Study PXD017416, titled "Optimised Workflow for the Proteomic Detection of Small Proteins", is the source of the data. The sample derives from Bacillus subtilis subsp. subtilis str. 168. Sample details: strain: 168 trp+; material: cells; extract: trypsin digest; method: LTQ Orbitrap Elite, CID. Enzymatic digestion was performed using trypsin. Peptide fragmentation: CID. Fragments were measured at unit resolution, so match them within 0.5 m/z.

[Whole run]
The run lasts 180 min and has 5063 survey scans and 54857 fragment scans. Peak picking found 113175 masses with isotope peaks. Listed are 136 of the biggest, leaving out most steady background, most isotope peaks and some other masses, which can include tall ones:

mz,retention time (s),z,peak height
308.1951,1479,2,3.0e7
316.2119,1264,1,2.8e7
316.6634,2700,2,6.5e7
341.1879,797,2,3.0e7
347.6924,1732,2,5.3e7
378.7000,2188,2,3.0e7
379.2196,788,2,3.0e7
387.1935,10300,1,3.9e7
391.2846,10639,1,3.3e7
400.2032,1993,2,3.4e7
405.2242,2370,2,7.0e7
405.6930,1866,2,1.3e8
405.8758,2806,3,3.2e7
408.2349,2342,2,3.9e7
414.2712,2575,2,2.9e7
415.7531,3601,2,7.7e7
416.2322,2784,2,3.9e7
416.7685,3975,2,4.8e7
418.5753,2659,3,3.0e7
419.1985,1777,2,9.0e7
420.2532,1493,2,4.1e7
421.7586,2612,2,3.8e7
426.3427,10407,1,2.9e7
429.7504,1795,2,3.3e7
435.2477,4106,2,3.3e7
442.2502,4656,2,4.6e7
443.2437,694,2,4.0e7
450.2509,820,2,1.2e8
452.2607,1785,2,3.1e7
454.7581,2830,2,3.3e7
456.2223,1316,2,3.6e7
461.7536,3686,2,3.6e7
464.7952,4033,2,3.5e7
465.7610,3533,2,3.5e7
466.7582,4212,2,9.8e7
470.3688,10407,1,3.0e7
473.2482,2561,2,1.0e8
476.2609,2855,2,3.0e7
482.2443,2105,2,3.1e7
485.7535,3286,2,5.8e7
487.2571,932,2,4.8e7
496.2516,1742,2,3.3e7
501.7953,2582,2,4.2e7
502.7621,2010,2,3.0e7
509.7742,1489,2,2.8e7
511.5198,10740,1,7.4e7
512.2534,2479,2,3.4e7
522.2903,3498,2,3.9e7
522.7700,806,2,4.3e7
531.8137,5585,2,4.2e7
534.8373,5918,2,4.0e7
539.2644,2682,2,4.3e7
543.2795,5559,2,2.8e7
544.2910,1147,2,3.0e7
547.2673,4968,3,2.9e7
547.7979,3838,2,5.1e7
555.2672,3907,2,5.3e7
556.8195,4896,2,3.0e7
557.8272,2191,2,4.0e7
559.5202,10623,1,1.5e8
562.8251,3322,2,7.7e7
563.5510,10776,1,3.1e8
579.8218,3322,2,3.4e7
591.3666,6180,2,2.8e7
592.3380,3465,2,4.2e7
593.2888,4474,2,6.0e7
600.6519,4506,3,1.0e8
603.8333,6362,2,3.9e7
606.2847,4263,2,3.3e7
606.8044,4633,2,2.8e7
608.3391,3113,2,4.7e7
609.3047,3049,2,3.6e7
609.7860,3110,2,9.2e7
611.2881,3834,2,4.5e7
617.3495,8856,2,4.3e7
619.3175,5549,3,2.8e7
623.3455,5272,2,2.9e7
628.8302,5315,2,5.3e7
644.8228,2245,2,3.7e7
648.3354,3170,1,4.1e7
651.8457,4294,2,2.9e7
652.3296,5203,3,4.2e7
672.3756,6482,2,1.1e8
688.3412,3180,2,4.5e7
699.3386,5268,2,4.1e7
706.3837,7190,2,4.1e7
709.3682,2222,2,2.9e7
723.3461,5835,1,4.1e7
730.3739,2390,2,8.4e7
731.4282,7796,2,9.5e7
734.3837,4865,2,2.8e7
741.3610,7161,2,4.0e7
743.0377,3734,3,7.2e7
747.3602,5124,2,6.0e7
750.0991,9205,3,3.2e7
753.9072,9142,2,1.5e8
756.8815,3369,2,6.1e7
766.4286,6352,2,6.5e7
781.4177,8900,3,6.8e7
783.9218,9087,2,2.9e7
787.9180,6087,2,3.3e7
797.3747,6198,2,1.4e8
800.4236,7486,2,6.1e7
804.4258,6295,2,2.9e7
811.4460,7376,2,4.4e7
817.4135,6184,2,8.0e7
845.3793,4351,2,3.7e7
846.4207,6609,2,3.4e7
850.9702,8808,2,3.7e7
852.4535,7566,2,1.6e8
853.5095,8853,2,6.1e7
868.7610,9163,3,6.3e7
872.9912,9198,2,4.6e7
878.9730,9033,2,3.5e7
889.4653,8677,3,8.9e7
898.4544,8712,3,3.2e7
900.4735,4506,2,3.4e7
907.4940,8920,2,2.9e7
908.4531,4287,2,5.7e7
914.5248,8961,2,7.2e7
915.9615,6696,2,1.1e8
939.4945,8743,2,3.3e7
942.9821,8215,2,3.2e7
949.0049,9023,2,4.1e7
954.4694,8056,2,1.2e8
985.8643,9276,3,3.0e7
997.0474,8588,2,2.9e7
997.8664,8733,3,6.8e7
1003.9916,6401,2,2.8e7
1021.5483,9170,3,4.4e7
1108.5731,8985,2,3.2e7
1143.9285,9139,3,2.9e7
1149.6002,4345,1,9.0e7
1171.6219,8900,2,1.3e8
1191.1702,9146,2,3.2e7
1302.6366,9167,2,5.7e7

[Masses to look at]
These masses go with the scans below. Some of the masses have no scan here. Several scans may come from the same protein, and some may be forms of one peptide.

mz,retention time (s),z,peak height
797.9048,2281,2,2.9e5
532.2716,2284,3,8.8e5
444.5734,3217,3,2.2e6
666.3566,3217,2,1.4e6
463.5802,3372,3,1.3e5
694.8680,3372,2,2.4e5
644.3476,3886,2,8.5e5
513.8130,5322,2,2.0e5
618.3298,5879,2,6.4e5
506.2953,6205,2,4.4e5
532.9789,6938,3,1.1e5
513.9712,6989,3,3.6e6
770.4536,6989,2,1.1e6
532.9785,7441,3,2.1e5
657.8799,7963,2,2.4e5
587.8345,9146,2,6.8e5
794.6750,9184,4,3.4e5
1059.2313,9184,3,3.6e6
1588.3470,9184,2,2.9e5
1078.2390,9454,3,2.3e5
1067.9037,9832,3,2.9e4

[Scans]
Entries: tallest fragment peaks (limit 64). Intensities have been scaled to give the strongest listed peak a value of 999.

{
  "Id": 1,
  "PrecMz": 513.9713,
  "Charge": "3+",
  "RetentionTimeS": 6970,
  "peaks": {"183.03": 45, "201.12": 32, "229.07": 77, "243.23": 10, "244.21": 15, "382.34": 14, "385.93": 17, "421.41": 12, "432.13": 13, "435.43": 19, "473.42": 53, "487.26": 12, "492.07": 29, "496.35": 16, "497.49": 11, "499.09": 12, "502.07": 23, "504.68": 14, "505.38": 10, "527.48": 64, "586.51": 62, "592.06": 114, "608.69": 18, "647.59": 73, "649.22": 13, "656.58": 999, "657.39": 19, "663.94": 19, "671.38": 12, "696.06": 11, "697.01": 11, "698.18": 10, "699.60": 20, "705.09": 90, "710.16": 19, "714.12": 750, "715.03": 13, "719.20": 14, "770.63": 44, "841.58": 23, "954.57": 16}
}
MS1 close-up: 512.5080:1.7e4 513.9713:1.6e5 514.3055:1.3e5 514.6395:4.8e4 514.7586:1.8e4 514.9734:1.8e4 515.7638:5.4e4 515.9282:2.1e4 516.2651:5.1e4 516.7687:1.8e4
Ion assignments: y4 (473.42), y5 +L (586.51), y6 +I (699.60), y7 +A (770.63), y9++ +LV (492.07), y10++ +A (527.48), y11++ +E (592.06), y12++ +E (656.58), y13++ +D (714.12), b2 +LD (229.07), b8 (841.58), b9 +I (954.57), y12-H2O++ (647.59), y13-H2O++ (705.09), a2 (201.12)
Match: LDEEALVAILTKPK (confident, 99%)

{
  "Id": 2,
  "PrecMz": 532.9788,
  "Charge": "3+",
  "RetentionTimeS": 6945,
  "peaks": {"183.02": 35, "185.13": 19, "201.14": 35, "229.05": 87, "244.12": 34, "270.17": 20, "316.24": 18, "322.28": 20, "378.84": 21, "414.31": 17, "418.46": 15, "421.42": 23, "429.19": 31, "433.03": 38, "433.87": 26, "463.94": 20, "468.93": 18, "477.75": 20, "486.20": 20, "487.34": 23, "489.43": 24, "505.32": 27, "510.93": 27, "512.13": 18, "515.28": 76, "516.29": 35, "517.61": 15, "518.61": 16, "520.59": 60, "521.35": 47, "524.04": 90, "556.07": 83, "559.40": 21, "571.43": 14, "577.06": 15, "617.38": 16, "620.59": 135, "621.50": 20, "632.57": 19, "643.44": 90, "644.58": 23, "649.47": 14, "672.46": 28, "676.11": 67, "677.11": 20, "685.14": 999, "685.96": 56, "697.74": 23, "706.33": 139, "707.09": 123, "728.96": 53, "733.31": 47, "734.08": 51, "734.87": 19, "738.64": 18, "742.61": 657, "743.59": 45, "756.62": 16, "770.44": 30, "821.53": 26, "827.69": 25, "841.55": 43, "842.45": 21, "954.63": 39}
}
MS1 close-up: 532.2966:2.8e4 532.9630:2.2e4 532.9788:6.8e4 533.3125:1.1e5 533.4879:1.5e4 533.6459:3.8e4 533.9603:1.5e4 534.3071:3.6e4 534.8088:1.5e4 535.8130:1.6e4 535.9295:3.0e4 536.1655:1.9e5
Relative to scan 1, this peptide measures about 57.02 Da heavier. Shared peaks include that scan's b2, b8 and b9. Moved by the same mass, divided by the ion's charge: that scan's y5 to 643.44, y7 to 827.69, y9++ to 520.59, y10++ to 556.07, y11++ to 620.59.
Ion assignments: y2 +PK (244.12), y3 +K[Carbamidomethyl] (429.19), y5 +LT (643.44), y7 +AI (827.69), y8++ +V (463.94), y9++ +L (520.59), y10++ +A (556.07), y11++ +E (620.59), y12++ +E (685.14), y13++ +D (742.61), b2 +LD (229.05), b4 +EE (487.34), b7 +ALV (770.44), b8 +A (841.55), b8++ (421.42), b9 +I (954.63), b9++ (477.75), a2 (201.14), y5 isotope (644.58), b8 isotope (842.45)
Match: LDEEALVAILTK[Carbamidomethyl]PK (fairly confident, 85%) or other (doubtful, 15%)

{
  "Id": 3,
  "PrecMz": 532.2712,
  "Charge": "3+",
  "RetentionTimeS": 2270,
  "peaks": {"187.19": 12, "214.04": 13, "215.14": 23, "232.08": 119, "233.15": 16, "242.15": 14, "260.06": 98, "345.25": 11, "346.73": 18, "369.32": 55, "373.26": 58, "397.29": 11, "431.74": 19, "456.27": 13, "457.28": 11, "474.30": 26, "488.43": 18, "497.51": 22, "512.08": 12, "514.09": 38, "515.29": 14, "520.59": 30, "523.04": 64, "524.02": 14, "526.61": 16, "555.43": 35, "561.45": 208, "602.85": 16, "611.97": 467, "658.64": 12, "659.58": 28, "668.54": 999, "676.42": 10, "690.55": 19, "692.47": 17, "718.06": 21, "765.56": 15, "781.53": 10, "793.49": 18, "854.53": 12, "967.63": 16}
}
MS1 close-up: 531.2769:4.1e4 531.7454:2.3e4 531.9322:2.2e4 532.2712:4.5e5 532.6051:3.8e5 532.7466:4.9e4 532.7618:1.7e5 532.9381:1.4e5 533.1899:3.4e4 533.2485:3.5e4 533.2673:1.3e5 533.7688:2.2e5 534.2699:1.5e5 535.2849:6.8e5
Ion assignments: y3 +PPR (369.32), y5 +GE (555.43), y7 +TH (793.49), y9++ +TV (497.51), y11++ +GA (561.45), y12++ +T (611.97), y13++ +I (668.54), y14++ +V (718.06), b2 +C[Carbamidomethyl]V (260.06), b3 +I (373.26), b4 +T (474.30), y13-H2O++ (659.58), a2 (232.08)
Match: C[Carbamidomethyl]VITGATVTHGEPPR (confident, 99%)

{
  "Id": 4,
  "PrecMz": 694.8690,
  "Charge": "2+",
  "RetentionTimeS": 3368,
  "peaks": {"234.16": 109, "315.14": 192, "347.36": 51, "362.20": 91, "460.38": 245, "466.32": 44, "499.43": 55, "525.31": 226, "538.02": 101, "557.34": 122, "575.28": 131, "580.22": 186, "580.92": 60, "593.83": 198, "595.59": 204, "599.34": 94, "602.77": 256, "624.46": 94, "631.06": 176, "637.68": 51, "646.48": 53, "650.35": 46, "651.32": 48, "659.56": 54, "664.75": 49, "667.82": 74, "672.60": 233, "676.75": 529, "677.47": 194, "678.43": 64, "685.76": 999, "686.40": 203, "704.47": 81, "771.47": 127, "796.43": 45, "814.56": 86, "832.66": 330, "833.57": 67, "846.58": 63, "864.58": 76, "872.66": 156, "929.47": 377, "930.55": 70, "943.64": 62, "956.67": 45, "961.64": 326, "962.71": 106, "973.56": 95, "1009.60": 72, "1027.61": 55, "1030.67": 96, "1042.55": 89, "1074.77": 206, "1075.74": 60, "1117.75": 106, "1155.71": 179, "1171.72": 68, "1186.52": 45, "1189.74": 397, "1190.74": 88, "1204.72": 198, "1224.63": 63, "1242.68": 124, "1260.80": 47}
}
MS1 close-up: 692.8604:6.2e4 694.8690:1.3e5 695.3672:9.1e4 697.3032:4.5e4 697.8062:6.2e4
Ion assignments: y2 +SK (234.16), y3 +L (347.36), y4 +L (460.38), y5 +D (575.28), y6 +E (704.47), y7 +K (832.66), y8 +E (961.64), y9 +L (1074.77), y9++ (538.02), y10 +D (1189.74), y10++ (595.59), y11 +A (1260.80), y11++ (631.06), b3 +[Carbamidomethyl]-AAD (315.14), b5 +LE (557.34), b8 +KED (929.47), b9 +L (1042.55), b10 +L (1155.71), b11 +S (1242.68), y8-H2O (943.64), y10-H2O (1171.72), b7-H2O (796.43), b11-H2O (1224.63), b7 or y7-H2O (814.56), precursor-H2O++ (685.76), y7 isotope (833.57), b8 isotope (930.55), y8 isotope (962.71), y9 isotope (1075.74), y10 isotope (1190.74)
Match: [Carbamidomethyl]-AADLEKEDLLSK (fairly confident, 85%) or other (doubtful, 15%)

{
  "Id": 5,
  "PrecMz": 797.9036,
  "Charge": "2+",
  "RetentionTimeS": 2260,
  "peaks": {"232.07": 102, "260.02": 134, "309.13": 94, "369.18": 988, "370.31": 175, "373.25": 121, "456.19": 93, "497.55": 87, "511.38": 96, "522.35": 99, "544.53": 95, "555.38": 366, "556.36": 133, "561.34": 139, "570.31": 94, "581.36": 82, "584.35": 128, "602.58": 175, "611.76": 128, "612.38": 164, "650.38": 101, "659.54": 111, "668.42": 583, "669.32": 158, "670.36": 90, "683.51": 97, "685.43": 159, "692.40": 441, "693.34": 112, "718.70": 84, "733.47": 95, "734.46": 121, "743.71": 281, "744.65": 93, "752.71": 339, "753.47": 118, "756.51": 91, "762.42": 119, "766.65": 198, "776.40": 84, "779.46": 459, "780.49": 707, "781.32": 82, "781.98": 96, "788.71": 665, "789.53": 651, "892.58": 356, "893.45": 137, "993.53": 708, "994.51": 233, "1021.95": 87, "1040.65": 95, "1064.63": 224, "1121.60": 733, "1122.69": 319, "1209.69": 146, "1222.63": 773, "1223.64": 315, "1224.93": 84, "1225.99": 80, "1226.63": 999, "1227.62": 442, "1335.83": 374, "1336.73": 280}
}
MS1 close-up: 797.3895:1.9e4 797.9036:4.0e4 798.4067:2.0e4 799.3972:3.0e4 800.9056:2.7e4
The same neutral mass as scan 3, at another charge and at about the same time. Shared peaks include that scan's b2, b3, y3, y5, y9++, y11++ and y13++.
Ion assignments: y3 +PPR (369.18), y5 +GE (555.38), y6 +H (692.40), y8 +VT (892.58), y9 +T (993.53), y9++ (497.55), y10 +A (1064.63), y11 +G (1121.60), y11++ (561.34), y12 +T (1222.63), y13 +I (1335.83), y13++ (668.42), b2 +C[Carbamidomethyl]V (260.02), b3 +I (373.25), b10 (1040.65), b12 +GE (1226.63), y7-NH3 (776.40), b4-H2O (456.19), b6-H2O (584.35), b7-H2O (685.43), a2 (232.07), precursor-H2O++ (788.71), y3 isotope (370.31), y5 isotope (556.36), y6 isotope (693.34), y8 isotope (893.45), y9 isotope (994.51), y11 isotope (1122.69), y12 isotope (1223.64), b12 isotope (1227.62), y13 isotope (1336.73)
Match: C[Carbamidomethyl]VITGATVTHGEPPR (confident, 99%)

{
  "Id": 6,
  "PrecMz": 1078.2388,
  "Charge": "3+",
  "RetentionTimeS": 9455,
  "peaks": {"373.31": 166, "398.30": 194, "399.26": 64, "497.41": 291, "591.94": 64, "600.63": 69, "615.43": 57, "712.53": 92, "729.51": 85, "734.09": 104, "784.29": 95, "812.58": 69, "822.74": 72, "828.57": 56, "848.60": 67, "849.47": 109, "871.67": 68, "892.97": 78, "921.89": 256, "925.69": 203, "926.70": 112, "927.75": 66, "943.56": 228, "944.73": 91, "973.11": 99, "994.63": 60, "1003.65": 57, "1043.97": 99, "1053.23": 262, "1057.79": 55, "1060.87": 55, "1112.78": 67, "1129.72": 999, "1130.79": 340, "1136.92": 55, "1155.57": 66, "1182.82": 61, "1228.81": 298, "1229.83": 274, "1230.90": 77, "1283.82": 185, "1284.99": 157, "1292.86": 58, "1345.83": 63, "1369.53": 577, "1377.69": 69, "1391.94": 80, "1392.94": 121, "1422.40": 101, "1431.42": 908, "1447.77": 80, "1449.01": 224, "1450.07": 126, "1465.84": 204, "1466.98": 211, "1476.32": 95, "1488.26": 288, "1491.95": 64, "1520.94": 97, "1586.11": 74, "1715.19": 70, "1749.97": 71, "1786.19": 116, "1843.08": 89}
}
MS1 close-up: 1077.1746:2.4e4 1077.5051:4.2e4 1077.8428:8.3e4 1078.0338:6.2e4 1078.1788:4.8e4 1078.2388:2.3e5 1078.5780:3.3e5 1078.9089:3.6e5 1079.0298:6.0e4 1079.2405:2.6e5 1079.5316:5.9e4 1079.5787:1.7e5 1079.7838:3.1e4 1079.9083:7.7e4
Ion assignments: y3 +LLK (373.31), y5 +NI (600.63), y6 +E (729.51), y7 +V (828.57), y8 +D (943.56), y10 +GE (1129.72), y11 +V (1228.81), y12 +Y (1391.94), y13 +G (1449.01), y16 +TEA (1749.97), b3 +[Carbamidomethyl]-ILN (398.30), b4 +V (497.41), b7 +PFA (812.58), b8 +I (925.69), b11 +ADA (1182.82), b11++ (591.94), b12 +T (1283.82), b17++ (892.97), b18++ +G (921.89), y6-NH3 (712.53), y10-NH3 (1112.78), b14-H2O (1465.84), b15-H2O++ (784.29), b16-H2O++ (848.60), b22-H2O++ (1136.92), b3 isotope (399.26), b8 isotope (926.70), y8 isotope (944.73), y10 isotope (1130.79), y11 isotope (1229.83), b12 isotope (1284.99), y13 isotope (1450.07)
Match: [Carbamidomethyl]-ILNVPFAIADATSLTEAGYVGEDVENILLK (leaning, 70%) or other (doubtful, 30%)

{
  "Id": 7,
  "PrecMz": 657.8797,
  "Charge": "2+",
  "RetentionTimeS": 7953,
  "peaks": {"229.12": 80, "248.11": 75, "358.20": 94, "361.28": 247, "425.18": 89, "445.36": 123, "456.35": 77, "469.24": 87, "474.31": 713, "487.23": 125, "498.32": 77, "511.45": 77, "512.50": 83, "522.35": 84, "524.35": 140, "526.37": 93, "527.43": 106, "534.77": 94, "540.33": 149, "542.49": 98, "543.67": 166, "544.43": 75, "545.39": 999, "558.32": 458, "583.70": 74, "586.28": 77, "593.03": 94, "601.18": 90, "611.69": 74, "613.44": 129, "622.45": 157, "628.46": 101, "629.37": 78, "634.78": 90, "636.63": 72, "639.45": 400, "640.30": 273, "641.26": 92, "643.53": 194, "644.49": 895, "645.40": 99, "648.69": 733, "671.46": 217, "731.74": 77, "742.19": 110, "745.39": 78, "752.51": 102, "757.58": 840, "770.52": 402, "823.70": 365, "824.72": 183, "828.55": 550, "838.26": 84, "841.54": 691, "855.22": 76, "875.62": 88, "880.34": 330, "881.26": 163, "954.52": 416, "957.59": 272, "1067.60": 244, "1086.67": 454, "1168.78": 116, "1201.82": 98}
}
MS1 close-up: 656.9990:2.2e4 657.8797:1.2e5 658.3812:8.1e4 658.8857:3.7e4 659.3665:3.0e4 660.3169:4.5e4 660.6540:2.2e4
Compared with scan 1, this peptide measures about 225.15 Da lighter. Shared peaks include scan 1's b2, b8 and b9. Shifted by that mass: that scan's y4 to 248.11 (y2 here), y5 to 361.28 (y3 here), y6 to 474.31 (y4 here), y7 to 545.39 (y5 here).
Ion assignments: y2 +TK (248.11), y3 +L (361.28), y4 +I (474.31), y5 +A (545.39), y6 +V (644.49), y7 +L (757.58), y8 +A (828.55), y9 +E (957.59), y10 +E (1086.67), y11 +D (1201.82), b2 +LD (229.12), b3 +E (358.20), b4 +E (487.23), b5 +A (558.32), b6 +L (671.46), b7 +V (770.52), b8 +A (841.54), b9 +I (954.52), b10 +L (1067.60), b11 +T (1168.78), y4-H2O (456.35), y5-H2O (527.43), b4-H2O (469.24), b5-H2O (540.33), b7-H2O (752.51), precursor-H2O++ (648.69), y6 isotope (645.40)
Match: LDEEALVAILTK (confident, 99%)

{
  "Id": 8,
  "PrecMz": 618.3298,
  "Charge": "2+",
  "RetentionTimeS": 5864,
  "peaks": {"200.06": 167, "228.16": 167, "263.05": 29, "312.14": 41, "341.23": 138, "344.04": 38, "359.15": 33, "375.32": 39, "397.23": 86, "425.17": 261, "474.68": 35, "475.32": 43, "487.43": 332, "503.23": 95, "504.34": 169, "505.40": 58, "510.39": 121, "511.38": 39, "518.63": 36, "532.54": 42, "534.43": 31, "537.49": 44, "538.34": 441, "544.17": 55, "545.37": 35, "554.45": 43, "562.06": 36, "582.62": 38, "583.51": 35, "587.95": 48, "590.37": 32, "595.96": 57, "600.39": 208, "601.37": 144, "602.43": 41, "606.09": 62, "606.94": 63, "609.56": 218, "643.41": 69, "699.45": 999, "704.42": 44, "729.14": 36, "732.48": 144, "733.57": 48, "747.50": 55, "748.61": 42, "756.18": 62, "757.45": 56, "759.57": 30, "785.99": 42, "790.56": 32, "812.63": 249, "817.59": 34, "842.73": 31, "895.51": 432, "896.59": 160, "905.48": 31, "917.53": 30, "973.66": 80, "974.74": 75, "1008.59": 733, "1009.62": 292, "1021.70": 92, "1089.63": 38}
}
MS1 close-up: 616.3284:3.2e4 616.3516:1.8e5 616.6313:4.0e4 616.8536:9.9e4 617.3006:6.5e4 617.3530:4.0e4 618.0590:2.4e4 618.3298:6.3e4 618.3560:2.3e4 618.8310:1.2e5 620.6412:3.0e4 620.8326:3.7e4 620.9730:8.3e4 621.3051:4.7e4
Ion assignments: y3 +IDK (375.32), y7 (895.51), y8 +I (1008.59), b2 +[Carbamidomethyl]-GI (228.16), b3 +I (341.23), b9 (1089.63), a2 (200.06), a6 (704.42), y4 or b4 (504.34), y6 or b6 (732.48), precursor-H2O++ (609.56), y7 isotope (896.59), y8 isotope (1009.62)
Match: [Carbamidomethyl]-GIIYIDEIDK (leaning, 65%) or other (doubtful, 35%)

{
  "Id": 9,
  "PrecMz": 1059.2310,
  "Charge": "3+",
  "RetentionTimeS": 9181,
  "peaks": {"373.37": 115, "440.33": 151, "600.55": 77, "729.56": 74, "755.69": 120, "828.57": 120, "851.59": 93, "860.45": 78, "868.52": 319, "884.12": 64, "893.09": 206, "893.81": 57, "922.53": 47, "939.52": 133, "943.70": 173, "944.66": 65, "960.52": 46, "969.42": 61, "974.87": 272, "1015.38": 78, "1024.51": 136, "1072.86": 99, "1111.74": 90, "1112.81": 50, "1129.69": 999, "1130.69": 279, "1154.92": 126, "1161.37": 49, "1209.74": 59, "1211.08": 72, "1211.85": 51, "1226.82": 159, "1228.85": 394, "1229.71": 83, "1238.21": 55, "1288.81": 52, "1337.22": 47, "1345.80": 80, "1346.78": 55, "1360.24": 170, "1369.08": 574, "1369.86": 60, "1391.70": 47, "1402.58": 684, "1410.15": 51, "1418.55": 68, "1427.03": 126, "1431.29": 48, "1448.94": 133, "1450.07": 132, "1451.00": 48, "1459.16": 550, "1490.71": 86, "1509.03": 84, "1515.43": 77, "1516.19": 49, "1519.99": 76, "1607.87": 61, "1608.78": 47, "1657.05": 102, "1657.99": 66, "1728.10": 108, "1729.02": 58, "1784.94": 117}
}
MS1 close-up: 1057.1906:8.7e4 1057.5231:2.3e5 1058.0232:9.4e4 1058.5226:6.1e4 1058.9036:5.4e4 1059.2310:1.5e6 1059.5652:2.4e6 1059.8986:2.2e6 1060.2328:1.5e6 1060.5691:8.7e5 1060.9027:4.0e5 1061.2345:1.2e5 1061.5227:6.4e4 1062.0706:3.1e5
Ion assignments: y3 +LLK (373.37), y5 +NI (600.55), y6 +E (729.56), y7 +V (828.57), y8 +D (943.70), y9 +E (1072.86), y10 +G (1129.69), y11 +V (1228.85), y12 +Y (1391.70), y13 +G (1448.94), y14 +A (1519.99), y22++ (1154.92), y26++ (1369.08), y27++ +V (1418.55), b4 (440.33), b8 (868.52), b9 +A (939.52), b12 +DAT (1226.82), b14 +SL (1427.03), b16 +TE (1657.05), b17 +A (1728.10), b18 +G (1784.94), b18++ (893.09), b19++ +Y (974.87), b20++ +V (1024.51), b25++ (1288.81), b26++ +N (1345.80), b27++ +I (1402.58), b28++ +L (1459.16), b29++ +L (1515.43), y10-H2O (1111.74), b8-NH3 (851.59), b12-NH3 (1209.74), b18-H2O++ (884.12), b20-H2O++ (1015.38), b7 or b15-H2O++ (755.69), y8 isotope (944.66), y10 isotope (1130.69), y11 isotope (1229.71), y13 isotope (1450.07), b16 isotope (1657.99), b17 isotope (1729.02)
Match: ILNVPFAIADATSLTEAGYVGEDVENILLK (confident, 99%)

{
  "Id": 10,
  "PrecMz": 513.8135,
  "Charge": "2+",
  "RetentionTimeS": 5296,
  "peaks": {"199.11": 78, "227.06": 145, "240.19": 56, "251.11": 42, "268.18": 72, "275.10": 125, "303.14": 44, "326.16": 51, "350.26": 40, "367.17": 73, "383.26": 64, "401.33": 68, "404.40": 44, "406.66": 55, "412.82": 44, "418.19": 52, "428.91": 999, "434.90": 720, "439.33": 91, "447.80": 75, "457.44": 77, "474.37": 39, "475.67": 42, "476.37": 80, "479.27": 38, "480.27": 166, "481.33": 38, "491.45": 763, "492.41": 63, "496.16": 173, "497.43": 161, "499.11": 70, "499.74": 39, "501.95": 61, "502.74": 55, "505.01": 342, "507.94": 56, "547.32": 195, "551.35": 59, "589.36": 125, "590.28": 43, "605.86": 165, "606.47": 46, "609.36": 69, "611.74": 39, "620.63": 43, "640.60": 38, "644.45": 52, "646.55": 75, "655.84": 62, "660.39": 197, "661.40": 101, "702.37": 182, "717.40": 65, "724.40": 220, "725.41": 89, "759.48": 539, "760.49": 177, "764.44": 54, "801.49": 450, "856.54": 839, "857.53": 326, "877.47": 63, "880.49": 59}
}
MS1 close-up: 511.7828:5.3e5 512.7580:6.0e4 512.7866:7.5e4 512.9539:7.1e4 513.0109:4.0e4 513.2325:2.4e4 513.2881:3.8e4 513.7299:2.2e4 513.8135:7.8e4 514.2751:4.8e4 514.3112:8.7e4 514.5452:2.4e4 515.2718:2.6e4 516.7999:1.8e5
Ion assignments: y4 (476.37), y5 +A (547.32), y6 +I (660.39), y7 +V (759.48), y8 +P (856.54), y8++ (428.91), b2 +[Carbamidomethyl]-LP (268.18), b3 +V (367.17), b4 +I (480.27), b5 +A (551.35), b8 +SLE (880.49), a2 (240.19), precursor-H2O++ (505.01), b4 isotope (481.33), y6 isotope (661.40), y7 isotope (760.49), y8 isotope (857.53)
Match: [Carbamidomethyl]-LPVIASLEK (leaning, 75%) or other (doubtful, 25%)

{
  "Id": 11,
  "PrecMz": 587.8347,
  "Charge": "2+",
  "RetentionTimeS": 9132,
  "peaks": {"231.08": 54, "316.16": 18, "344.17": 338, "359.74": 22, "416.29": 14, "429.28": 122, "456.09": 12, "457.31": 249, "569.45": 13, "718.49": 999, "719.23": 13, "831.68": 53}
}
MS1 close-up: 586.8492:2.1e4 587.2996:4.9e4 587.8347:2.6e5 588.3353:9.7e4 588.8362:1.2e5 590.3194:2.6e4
Ion assignments: y6 (718.49), y6++ (359.74), y7 +I (831.68), b2 +[Delta:H(2)C(2)]-FG (231.08), b3 +L (344.17), b4 +I (457.31), a3 (316.16), a4 (429.28)
Match: [Delta:H(2)C(2)]-FGLIPEFIGR (tentative, 40%) or other (tentative, 60%)

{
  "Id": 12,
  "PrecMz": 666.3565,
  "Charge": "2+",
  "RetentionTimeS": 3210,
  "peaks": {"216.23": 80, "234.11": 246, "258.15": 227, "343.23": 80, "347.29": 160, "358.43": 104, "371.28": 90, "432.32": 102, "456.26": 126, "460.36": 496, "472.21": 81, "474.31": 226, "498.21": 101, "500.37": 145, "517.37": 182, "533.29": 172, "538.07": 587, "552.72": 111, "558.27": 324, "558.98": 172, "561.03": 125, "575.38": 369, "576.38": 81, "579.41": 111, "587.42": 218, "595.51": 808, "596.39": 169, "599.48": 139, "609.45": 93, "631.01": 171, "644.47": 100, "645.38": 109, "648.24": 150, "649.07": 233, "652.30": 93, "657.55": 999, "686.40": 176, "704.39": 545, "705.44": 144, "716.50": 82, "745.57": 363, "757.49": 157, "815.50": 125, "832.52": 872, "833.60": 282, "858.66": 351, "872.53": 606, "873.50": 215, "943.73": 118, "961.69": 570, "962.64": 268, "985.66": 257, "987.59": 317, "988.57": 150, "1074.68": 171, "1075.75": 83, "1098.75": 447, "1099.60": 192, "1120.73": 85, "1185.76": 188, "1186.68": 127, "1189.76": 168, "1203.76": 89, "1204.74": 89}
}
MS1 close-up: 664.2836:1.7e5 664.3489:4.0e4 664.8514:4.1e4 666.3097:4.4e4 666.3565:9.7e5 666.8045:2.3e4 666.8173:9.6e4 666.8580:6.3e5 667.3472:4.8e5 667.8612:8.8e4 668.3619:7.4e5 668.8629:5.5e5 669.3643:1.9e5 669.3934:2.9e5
Against scan 4, the neutral mass is about 57.03 Da lighter. Shared peaks include scan 4's y6, y7, y8, y9, y9++, y10, y10++ and y11++. Shifted by that mass: scan 4's b3 to 258.15, b5 to 500.37, b8 to 872.53, b9 to 985.66, b10 to 1098.75.
Ion assignments: y2 +SK (234.11), y3 +L (347.29), y4 +L (460.36), y5 +D (575.38), y6 +E (704.39), y7 +K (832.52), y8 +E (961.69), y9 +L (1074.68), y9++ (538.07), y10 +D (1189.76), y10++ (595.51), y11++ +A (631.01), b3 +AAD (258.15), b4 +L (371.28), b5 +E (500.37), b7 +KE (757.49), b8 +D (872.53), b9 +L (985.66), b10 +L (1098.75), b11 +S (1185.76), y2-H2O (216.23), y6-H2O (686.40), y7-NH3 (815.50), a4 (343.23), precursor-H2O++ (657.55), y5 isotope (576.38), y6 isotope (705.44), y7 isotope (833.60), b8 isotope (873.50), y8 isotope (962.64), y9 isotope (1075.75), b10 isotope (1099.60), b11 isotope (1186.68)
Match: AADLEKEDLLSK (confident, 99%)

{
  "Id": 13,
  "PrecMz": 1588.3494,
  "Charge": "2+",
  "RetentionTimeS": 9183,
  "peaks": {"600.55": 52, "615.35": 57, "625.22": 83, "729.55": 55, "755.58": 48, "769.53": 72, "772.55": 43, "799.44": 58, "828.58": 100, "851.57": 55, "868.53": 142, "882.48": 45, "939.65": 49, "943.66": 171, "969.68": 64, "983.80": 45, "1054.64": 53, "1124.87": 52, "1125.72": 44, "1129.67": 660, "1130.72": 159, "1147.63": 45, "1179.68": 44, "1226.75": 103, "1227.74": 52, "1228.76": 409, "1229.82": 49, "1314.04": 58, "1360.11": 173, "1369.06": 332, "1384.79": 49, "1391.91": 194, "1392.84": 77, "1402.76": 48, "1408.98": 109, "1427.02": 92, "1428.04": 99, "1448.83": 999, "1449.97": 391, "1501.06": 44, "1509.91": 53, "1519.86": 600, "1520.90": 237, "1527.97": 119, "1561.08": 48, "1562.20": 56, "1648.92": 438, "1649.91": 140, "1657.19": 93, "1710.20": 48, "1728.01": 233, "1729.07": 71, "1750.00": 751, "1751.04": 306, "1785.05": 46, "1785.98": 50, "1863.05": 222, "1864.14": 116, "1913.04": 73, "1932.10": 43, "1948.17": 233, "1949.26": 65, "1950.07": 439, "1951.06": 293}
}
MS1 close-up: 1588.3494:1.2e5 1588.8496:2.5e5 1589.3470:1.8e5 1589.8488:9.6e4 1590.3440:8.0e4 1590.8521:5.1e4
The same neutral mass as scan 9, at another charge and at about the same time. Recurring here: that scan's y7, y8, y10, y11, y12, y13, y14 and y26++.
Ion assignments: y5 (600.55), y6 +E (729.55), y7 +V (828.58), y8 +D (943.66), y10 +GE (1129.67), y11 +V (1228.76), y12 +Y (1391.91), y13 +G (1448.83), y14 +A (1519.86), y15 +E (1648.92), y16 +T (1750.00), y17 +L (1863.05), y18 +S (1950.07), y26++ (1369.06), b7 (755.58), b8 +I (868.53), b9 +A (939.65), b11 +DA (1125.72), b12 +T (1226.75), b14 +SL (1427.02), b15 +T (1527.97), b17 +EA (1728.01), b18 +G (1785.05), b19 +Y (1948.17), y18-H2O (1932.10), b8-NH3 (851.57), b14-H2O (1408.98), b15-H2O (1509.91), y10 isotope (1130.72), b12 isotope (1227.74), y11 isotope (1229.82), y12 isotope (1392.84), b14 isotope (1428.04), y13 isotope (1449.97), y14 isotope (1520.90), y15 isotope (1649.91), b17 isotope (1729.07), y16 isotope (1751.04), b18 isotope (1785.98), y17 isotope (1864.14), b19 isotope (1949.26), y18 isotope (1951.06)
Match: ILNVPFAIADATSLTEAGYVGEDVENILLK (confident, 99%)

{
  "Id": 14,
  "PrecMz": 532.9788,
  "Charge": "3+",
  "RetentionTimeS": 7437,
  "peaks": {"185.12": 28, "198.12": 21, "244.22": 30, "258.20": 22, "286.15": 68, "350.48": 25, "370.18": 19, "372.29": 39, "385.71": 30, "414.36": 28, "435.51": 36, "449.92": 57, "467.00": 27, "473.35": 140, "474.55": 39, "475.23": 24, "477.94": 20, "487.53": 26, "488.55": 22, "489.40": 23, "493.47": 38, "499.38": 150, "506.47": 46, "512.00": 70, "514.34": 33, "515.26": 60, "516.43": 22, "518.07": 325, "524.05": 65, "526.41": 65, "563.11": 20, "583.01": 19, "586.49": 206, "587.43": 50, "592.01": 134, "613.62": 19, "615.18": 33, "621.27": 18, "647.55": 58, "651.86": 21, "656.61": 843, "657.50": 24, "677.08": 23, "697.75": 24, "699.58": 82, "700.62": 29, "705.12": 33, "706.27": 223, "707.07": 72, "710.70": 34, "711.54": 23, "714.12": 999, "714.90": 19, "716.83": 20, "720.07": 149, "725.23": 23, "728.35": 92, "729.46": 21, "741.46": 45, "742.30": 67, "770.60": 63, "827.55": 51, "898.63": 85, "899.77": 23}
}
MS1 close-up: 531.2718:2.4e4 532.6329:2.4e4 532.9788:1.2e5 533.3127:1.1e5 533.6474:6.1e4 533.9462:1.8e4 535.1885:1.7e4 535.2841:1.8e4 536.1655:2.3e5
Relative to scan 1, the neutral mass is about 57.02 Da heavier. Recurring here: that scan's y4, y5, y6, y7, y11++, y12++ and y13++. Moved by the same mass: scan 1's b2 to 286.15, b8 to 898.63.
Ion assignments: y2 +PK (244.22), y3 +K (372.29), y4 +T (473.35), y5 +L (586.49), y6 +I (699.58), y7 +A (770.60), y8++ +V (435.51), y11++ +EAL (592.01), y12++ +E (656.61), y13++ +D (714.12), b2 +[Carbamidomethyl]-LD (286.15), b6 (728.35), b7 +V (827.55), b8 +A (898.63), a2 (258.20), y4 isotope (474.55), y5 isotope (587.43), y6 isotope (700.62), b6 isotope (729.46), b8 isotope (899.77)
Match: [Carbamidomethyl]-LDEEALVAILTKPK (tentative, 55%) or LD[Carbamidomethyl]EEALVAILTKPK (doubtful, 10%) or other (doubtful, 35%)
These differ only in where the modification sits.

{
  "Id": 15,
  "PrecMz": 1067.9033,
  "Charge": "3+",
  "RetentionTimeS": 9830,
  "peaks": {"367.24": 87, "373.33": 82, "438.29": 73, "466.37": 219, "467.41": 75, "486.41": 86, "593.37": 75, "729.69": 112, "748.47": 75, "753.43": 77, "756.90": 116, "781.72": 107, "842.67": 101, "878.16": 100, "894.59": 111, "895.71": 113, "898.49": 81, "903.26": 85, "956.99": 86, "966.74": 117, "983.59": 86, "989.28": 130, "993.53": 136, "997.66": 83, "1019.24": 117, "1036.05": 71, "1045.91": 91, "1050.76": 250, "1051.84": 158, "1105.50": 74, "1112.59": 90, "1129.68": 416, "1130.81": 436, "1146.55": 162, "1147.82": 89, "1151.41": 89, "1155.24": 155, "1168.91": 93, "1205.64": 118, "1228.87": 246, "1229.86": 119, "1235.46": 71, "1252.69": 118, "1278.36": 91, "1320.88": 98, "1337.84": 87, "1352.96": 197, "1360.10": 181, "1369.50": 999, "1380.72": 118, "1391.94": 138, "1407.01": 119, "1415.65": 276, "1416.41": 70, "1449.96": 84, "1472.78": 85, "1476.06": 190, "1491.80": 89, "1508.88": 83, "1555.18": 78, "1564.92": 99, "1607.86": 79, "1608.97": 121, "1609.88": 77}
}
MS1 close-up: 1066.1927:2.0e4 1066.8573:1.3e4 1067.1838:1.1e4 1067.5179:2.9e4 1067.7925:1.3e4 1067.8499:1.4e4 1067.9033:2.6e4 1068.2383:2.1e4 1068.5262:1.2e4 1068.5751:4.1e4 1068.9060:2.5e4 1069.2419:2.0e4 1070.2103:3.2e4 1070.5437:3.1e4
Ion assignments: y3 +LLK (373.33), y4 +I (486.41), y6 +EN (729.69), y10 (1129.68), y11 +V (1228.87), y12 +Y (1391.94), b3 +[Delta:H(2)C(2)]-ILN (367.24), b4 +V (466.37), b8 (894.59), b12 (1252.69), b27++ (1415.65), y10-NH3 (1112.59), y18-H2O++ (966.74), a4 (438.29), a7 (753.43), b4 isotope (467.41), y11 isotope (1229.86)
Match: [Delta:H(2)C(2)]-ILNVPFAIADATSLTEAGYVGEDVENILLK (tentative, 40%) or other (tentative, 60%)

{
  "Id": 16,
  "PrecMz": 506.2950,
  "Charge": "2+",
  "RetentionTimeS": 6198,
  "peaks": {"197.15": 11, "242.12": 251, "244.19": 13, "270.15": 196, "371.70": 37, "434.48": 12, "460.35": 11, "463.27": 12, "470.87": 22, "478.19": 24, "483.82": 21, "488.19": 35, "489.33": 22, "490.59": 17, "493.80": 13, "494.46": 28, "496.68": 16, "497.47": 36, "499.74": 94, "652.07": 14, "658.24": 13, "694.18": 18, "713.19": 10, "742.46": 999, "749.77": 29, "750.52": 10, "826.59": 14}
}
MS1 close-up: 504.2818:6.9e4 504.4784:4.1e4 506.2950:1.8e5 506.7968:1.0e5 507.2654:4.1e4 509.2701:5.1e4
Ion assignments: -
Match: no confident match

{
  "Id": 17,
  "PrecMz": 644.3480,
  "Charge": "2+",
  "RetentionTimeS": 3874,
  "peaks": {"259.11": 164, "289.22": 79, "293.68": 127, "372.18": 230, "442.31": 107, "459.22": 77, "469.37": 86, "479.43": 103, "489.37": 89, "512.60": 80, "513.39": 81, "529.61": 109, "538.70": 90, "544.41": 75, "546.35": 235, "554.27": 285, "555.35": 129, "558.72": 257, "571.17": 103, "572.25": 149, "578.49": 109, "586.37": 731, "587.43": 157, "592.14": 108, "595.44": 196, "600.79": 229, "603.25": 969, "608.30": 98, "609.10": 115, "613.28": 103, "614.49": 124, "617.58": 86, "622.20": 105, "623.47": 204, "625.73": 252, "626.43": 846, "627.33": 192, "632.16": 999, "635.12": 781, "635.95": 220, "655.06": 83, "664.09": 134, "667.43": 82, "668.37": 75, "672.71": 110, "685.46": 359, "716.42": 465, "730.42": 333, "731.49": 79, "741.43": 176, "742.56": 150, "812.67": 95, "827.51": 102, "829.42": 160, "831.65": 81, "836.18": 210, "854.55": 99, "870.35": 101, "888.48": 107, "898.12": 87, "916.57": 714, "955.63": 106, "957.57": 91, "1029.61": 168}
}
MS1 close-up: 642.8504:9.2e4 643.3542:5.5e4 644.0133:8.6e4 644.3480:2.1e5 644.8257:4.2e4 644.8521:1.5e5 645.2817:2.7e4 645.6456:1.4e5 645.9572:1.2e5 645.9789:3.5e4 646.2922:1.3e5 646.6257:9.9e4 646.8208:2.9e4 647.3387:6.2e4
Ion assignments: y6 (546.35), y7 +G (603.25), y8 +I (716.42), y9 +L (829.42), y10 +S (916.57), y11 +I (1029.61), b2 +[Carbamidomethyl]-SN (259.11), b3 +I (372.18), b4 +S (459.22), b5 +L (572.25), b6 +I (685.46), b4-NH3 (442.31), b5-H2O (554.27), b6-H2O (667.43), a5 (544.41), precursor-H2O++ (635.12)
Match: [Carbamidomethyl]-SNISLIGPTGSGK (tentative, 45%) or other (tentative, 55%)

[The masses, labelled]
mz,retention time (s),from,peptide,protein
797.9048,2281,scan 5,C[Carbamidomethyl]VITGATVTHGEPPR,clpX
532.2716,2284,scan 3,C[Carbamidomethyl]VITGATVTHGEPPR,clpX
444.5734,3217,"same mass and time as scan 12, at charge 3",AADLEKEDLLSK,clpX
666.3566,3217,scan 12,AADLEKEDLLSK,clpX
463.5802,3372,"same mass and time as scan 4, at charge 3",[Carbamidomethyl]-AADLEKEDLLSK,clpX
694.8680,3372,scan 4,[Carbamidomethyl]-AADLEKEDLLSK,clpX
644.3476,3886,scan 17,[Carbamidomethyl]-SNISLIGPTGSGK (only a guess),"clpX, if the peptide is right"
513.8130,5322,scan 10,[Carbamidomethyl]-LPVIASLEK (uncertain),"clpX, if the peptide is right"
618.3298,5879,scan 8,[Carbamidomethyl]-GIIYIDEIDK (uncertain),"clpX, if the peptide is right"
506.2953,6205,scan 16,unassigned,-
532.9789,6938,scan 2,LDEEALVAILTK[Carbamidomethyl]PK,clpX
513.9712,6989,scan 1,LDEEALVAILTKPK,clpX
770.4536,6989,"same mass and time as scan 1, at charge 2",LDEEALVAILTKPK,clpX
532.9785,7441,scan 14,[Carbamidomethyl]-LDEEALVAILTKPK (uncertain),"clpX, if the peptide is right"
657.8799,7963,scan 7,LDEEALVAILTK,clpX
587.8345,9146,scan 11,[Delta:H(2)C(2)]-FGLIPEFIGR (only a guess),"clpX, if the peptide is right"
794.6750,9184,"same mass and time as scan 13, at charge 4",ILNVPFAIADATSLTEAGYVGEDVENILLK,clpX
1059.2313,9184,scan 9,ILNVPFAIADATSLTEAGYVGEDVENILLK,clpX
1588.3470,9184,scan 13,ILNVPFAIADATSLTEAGYVGEDVENILLK,clpX
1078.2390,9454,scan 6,[Carbamidomethyl]-ILNVPFAIADATSLTEAGYVGEDVENILLK (uncertain),"clpX, if the peptide is right"
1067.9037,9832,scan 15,[Delta:H(2)C(2)]-ILNVPFAIADATSLTEAGYVGEDVENILLK (only a guess),"clpX, if the peptide is right"

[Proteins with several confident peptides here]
- Scans 1, 2, 3, 4, 5, 7, 9, 12 and 13: 5 peptides of ATP-dependent Clp protease ATP-binding subunit ClpX (clpX, P50866). These scans cover residues 132-161, 272-283, 311-324 and 390-404 of its 420 residues. Scans 6, 8, 10, 11, 14, 15 and 17 may belong here too.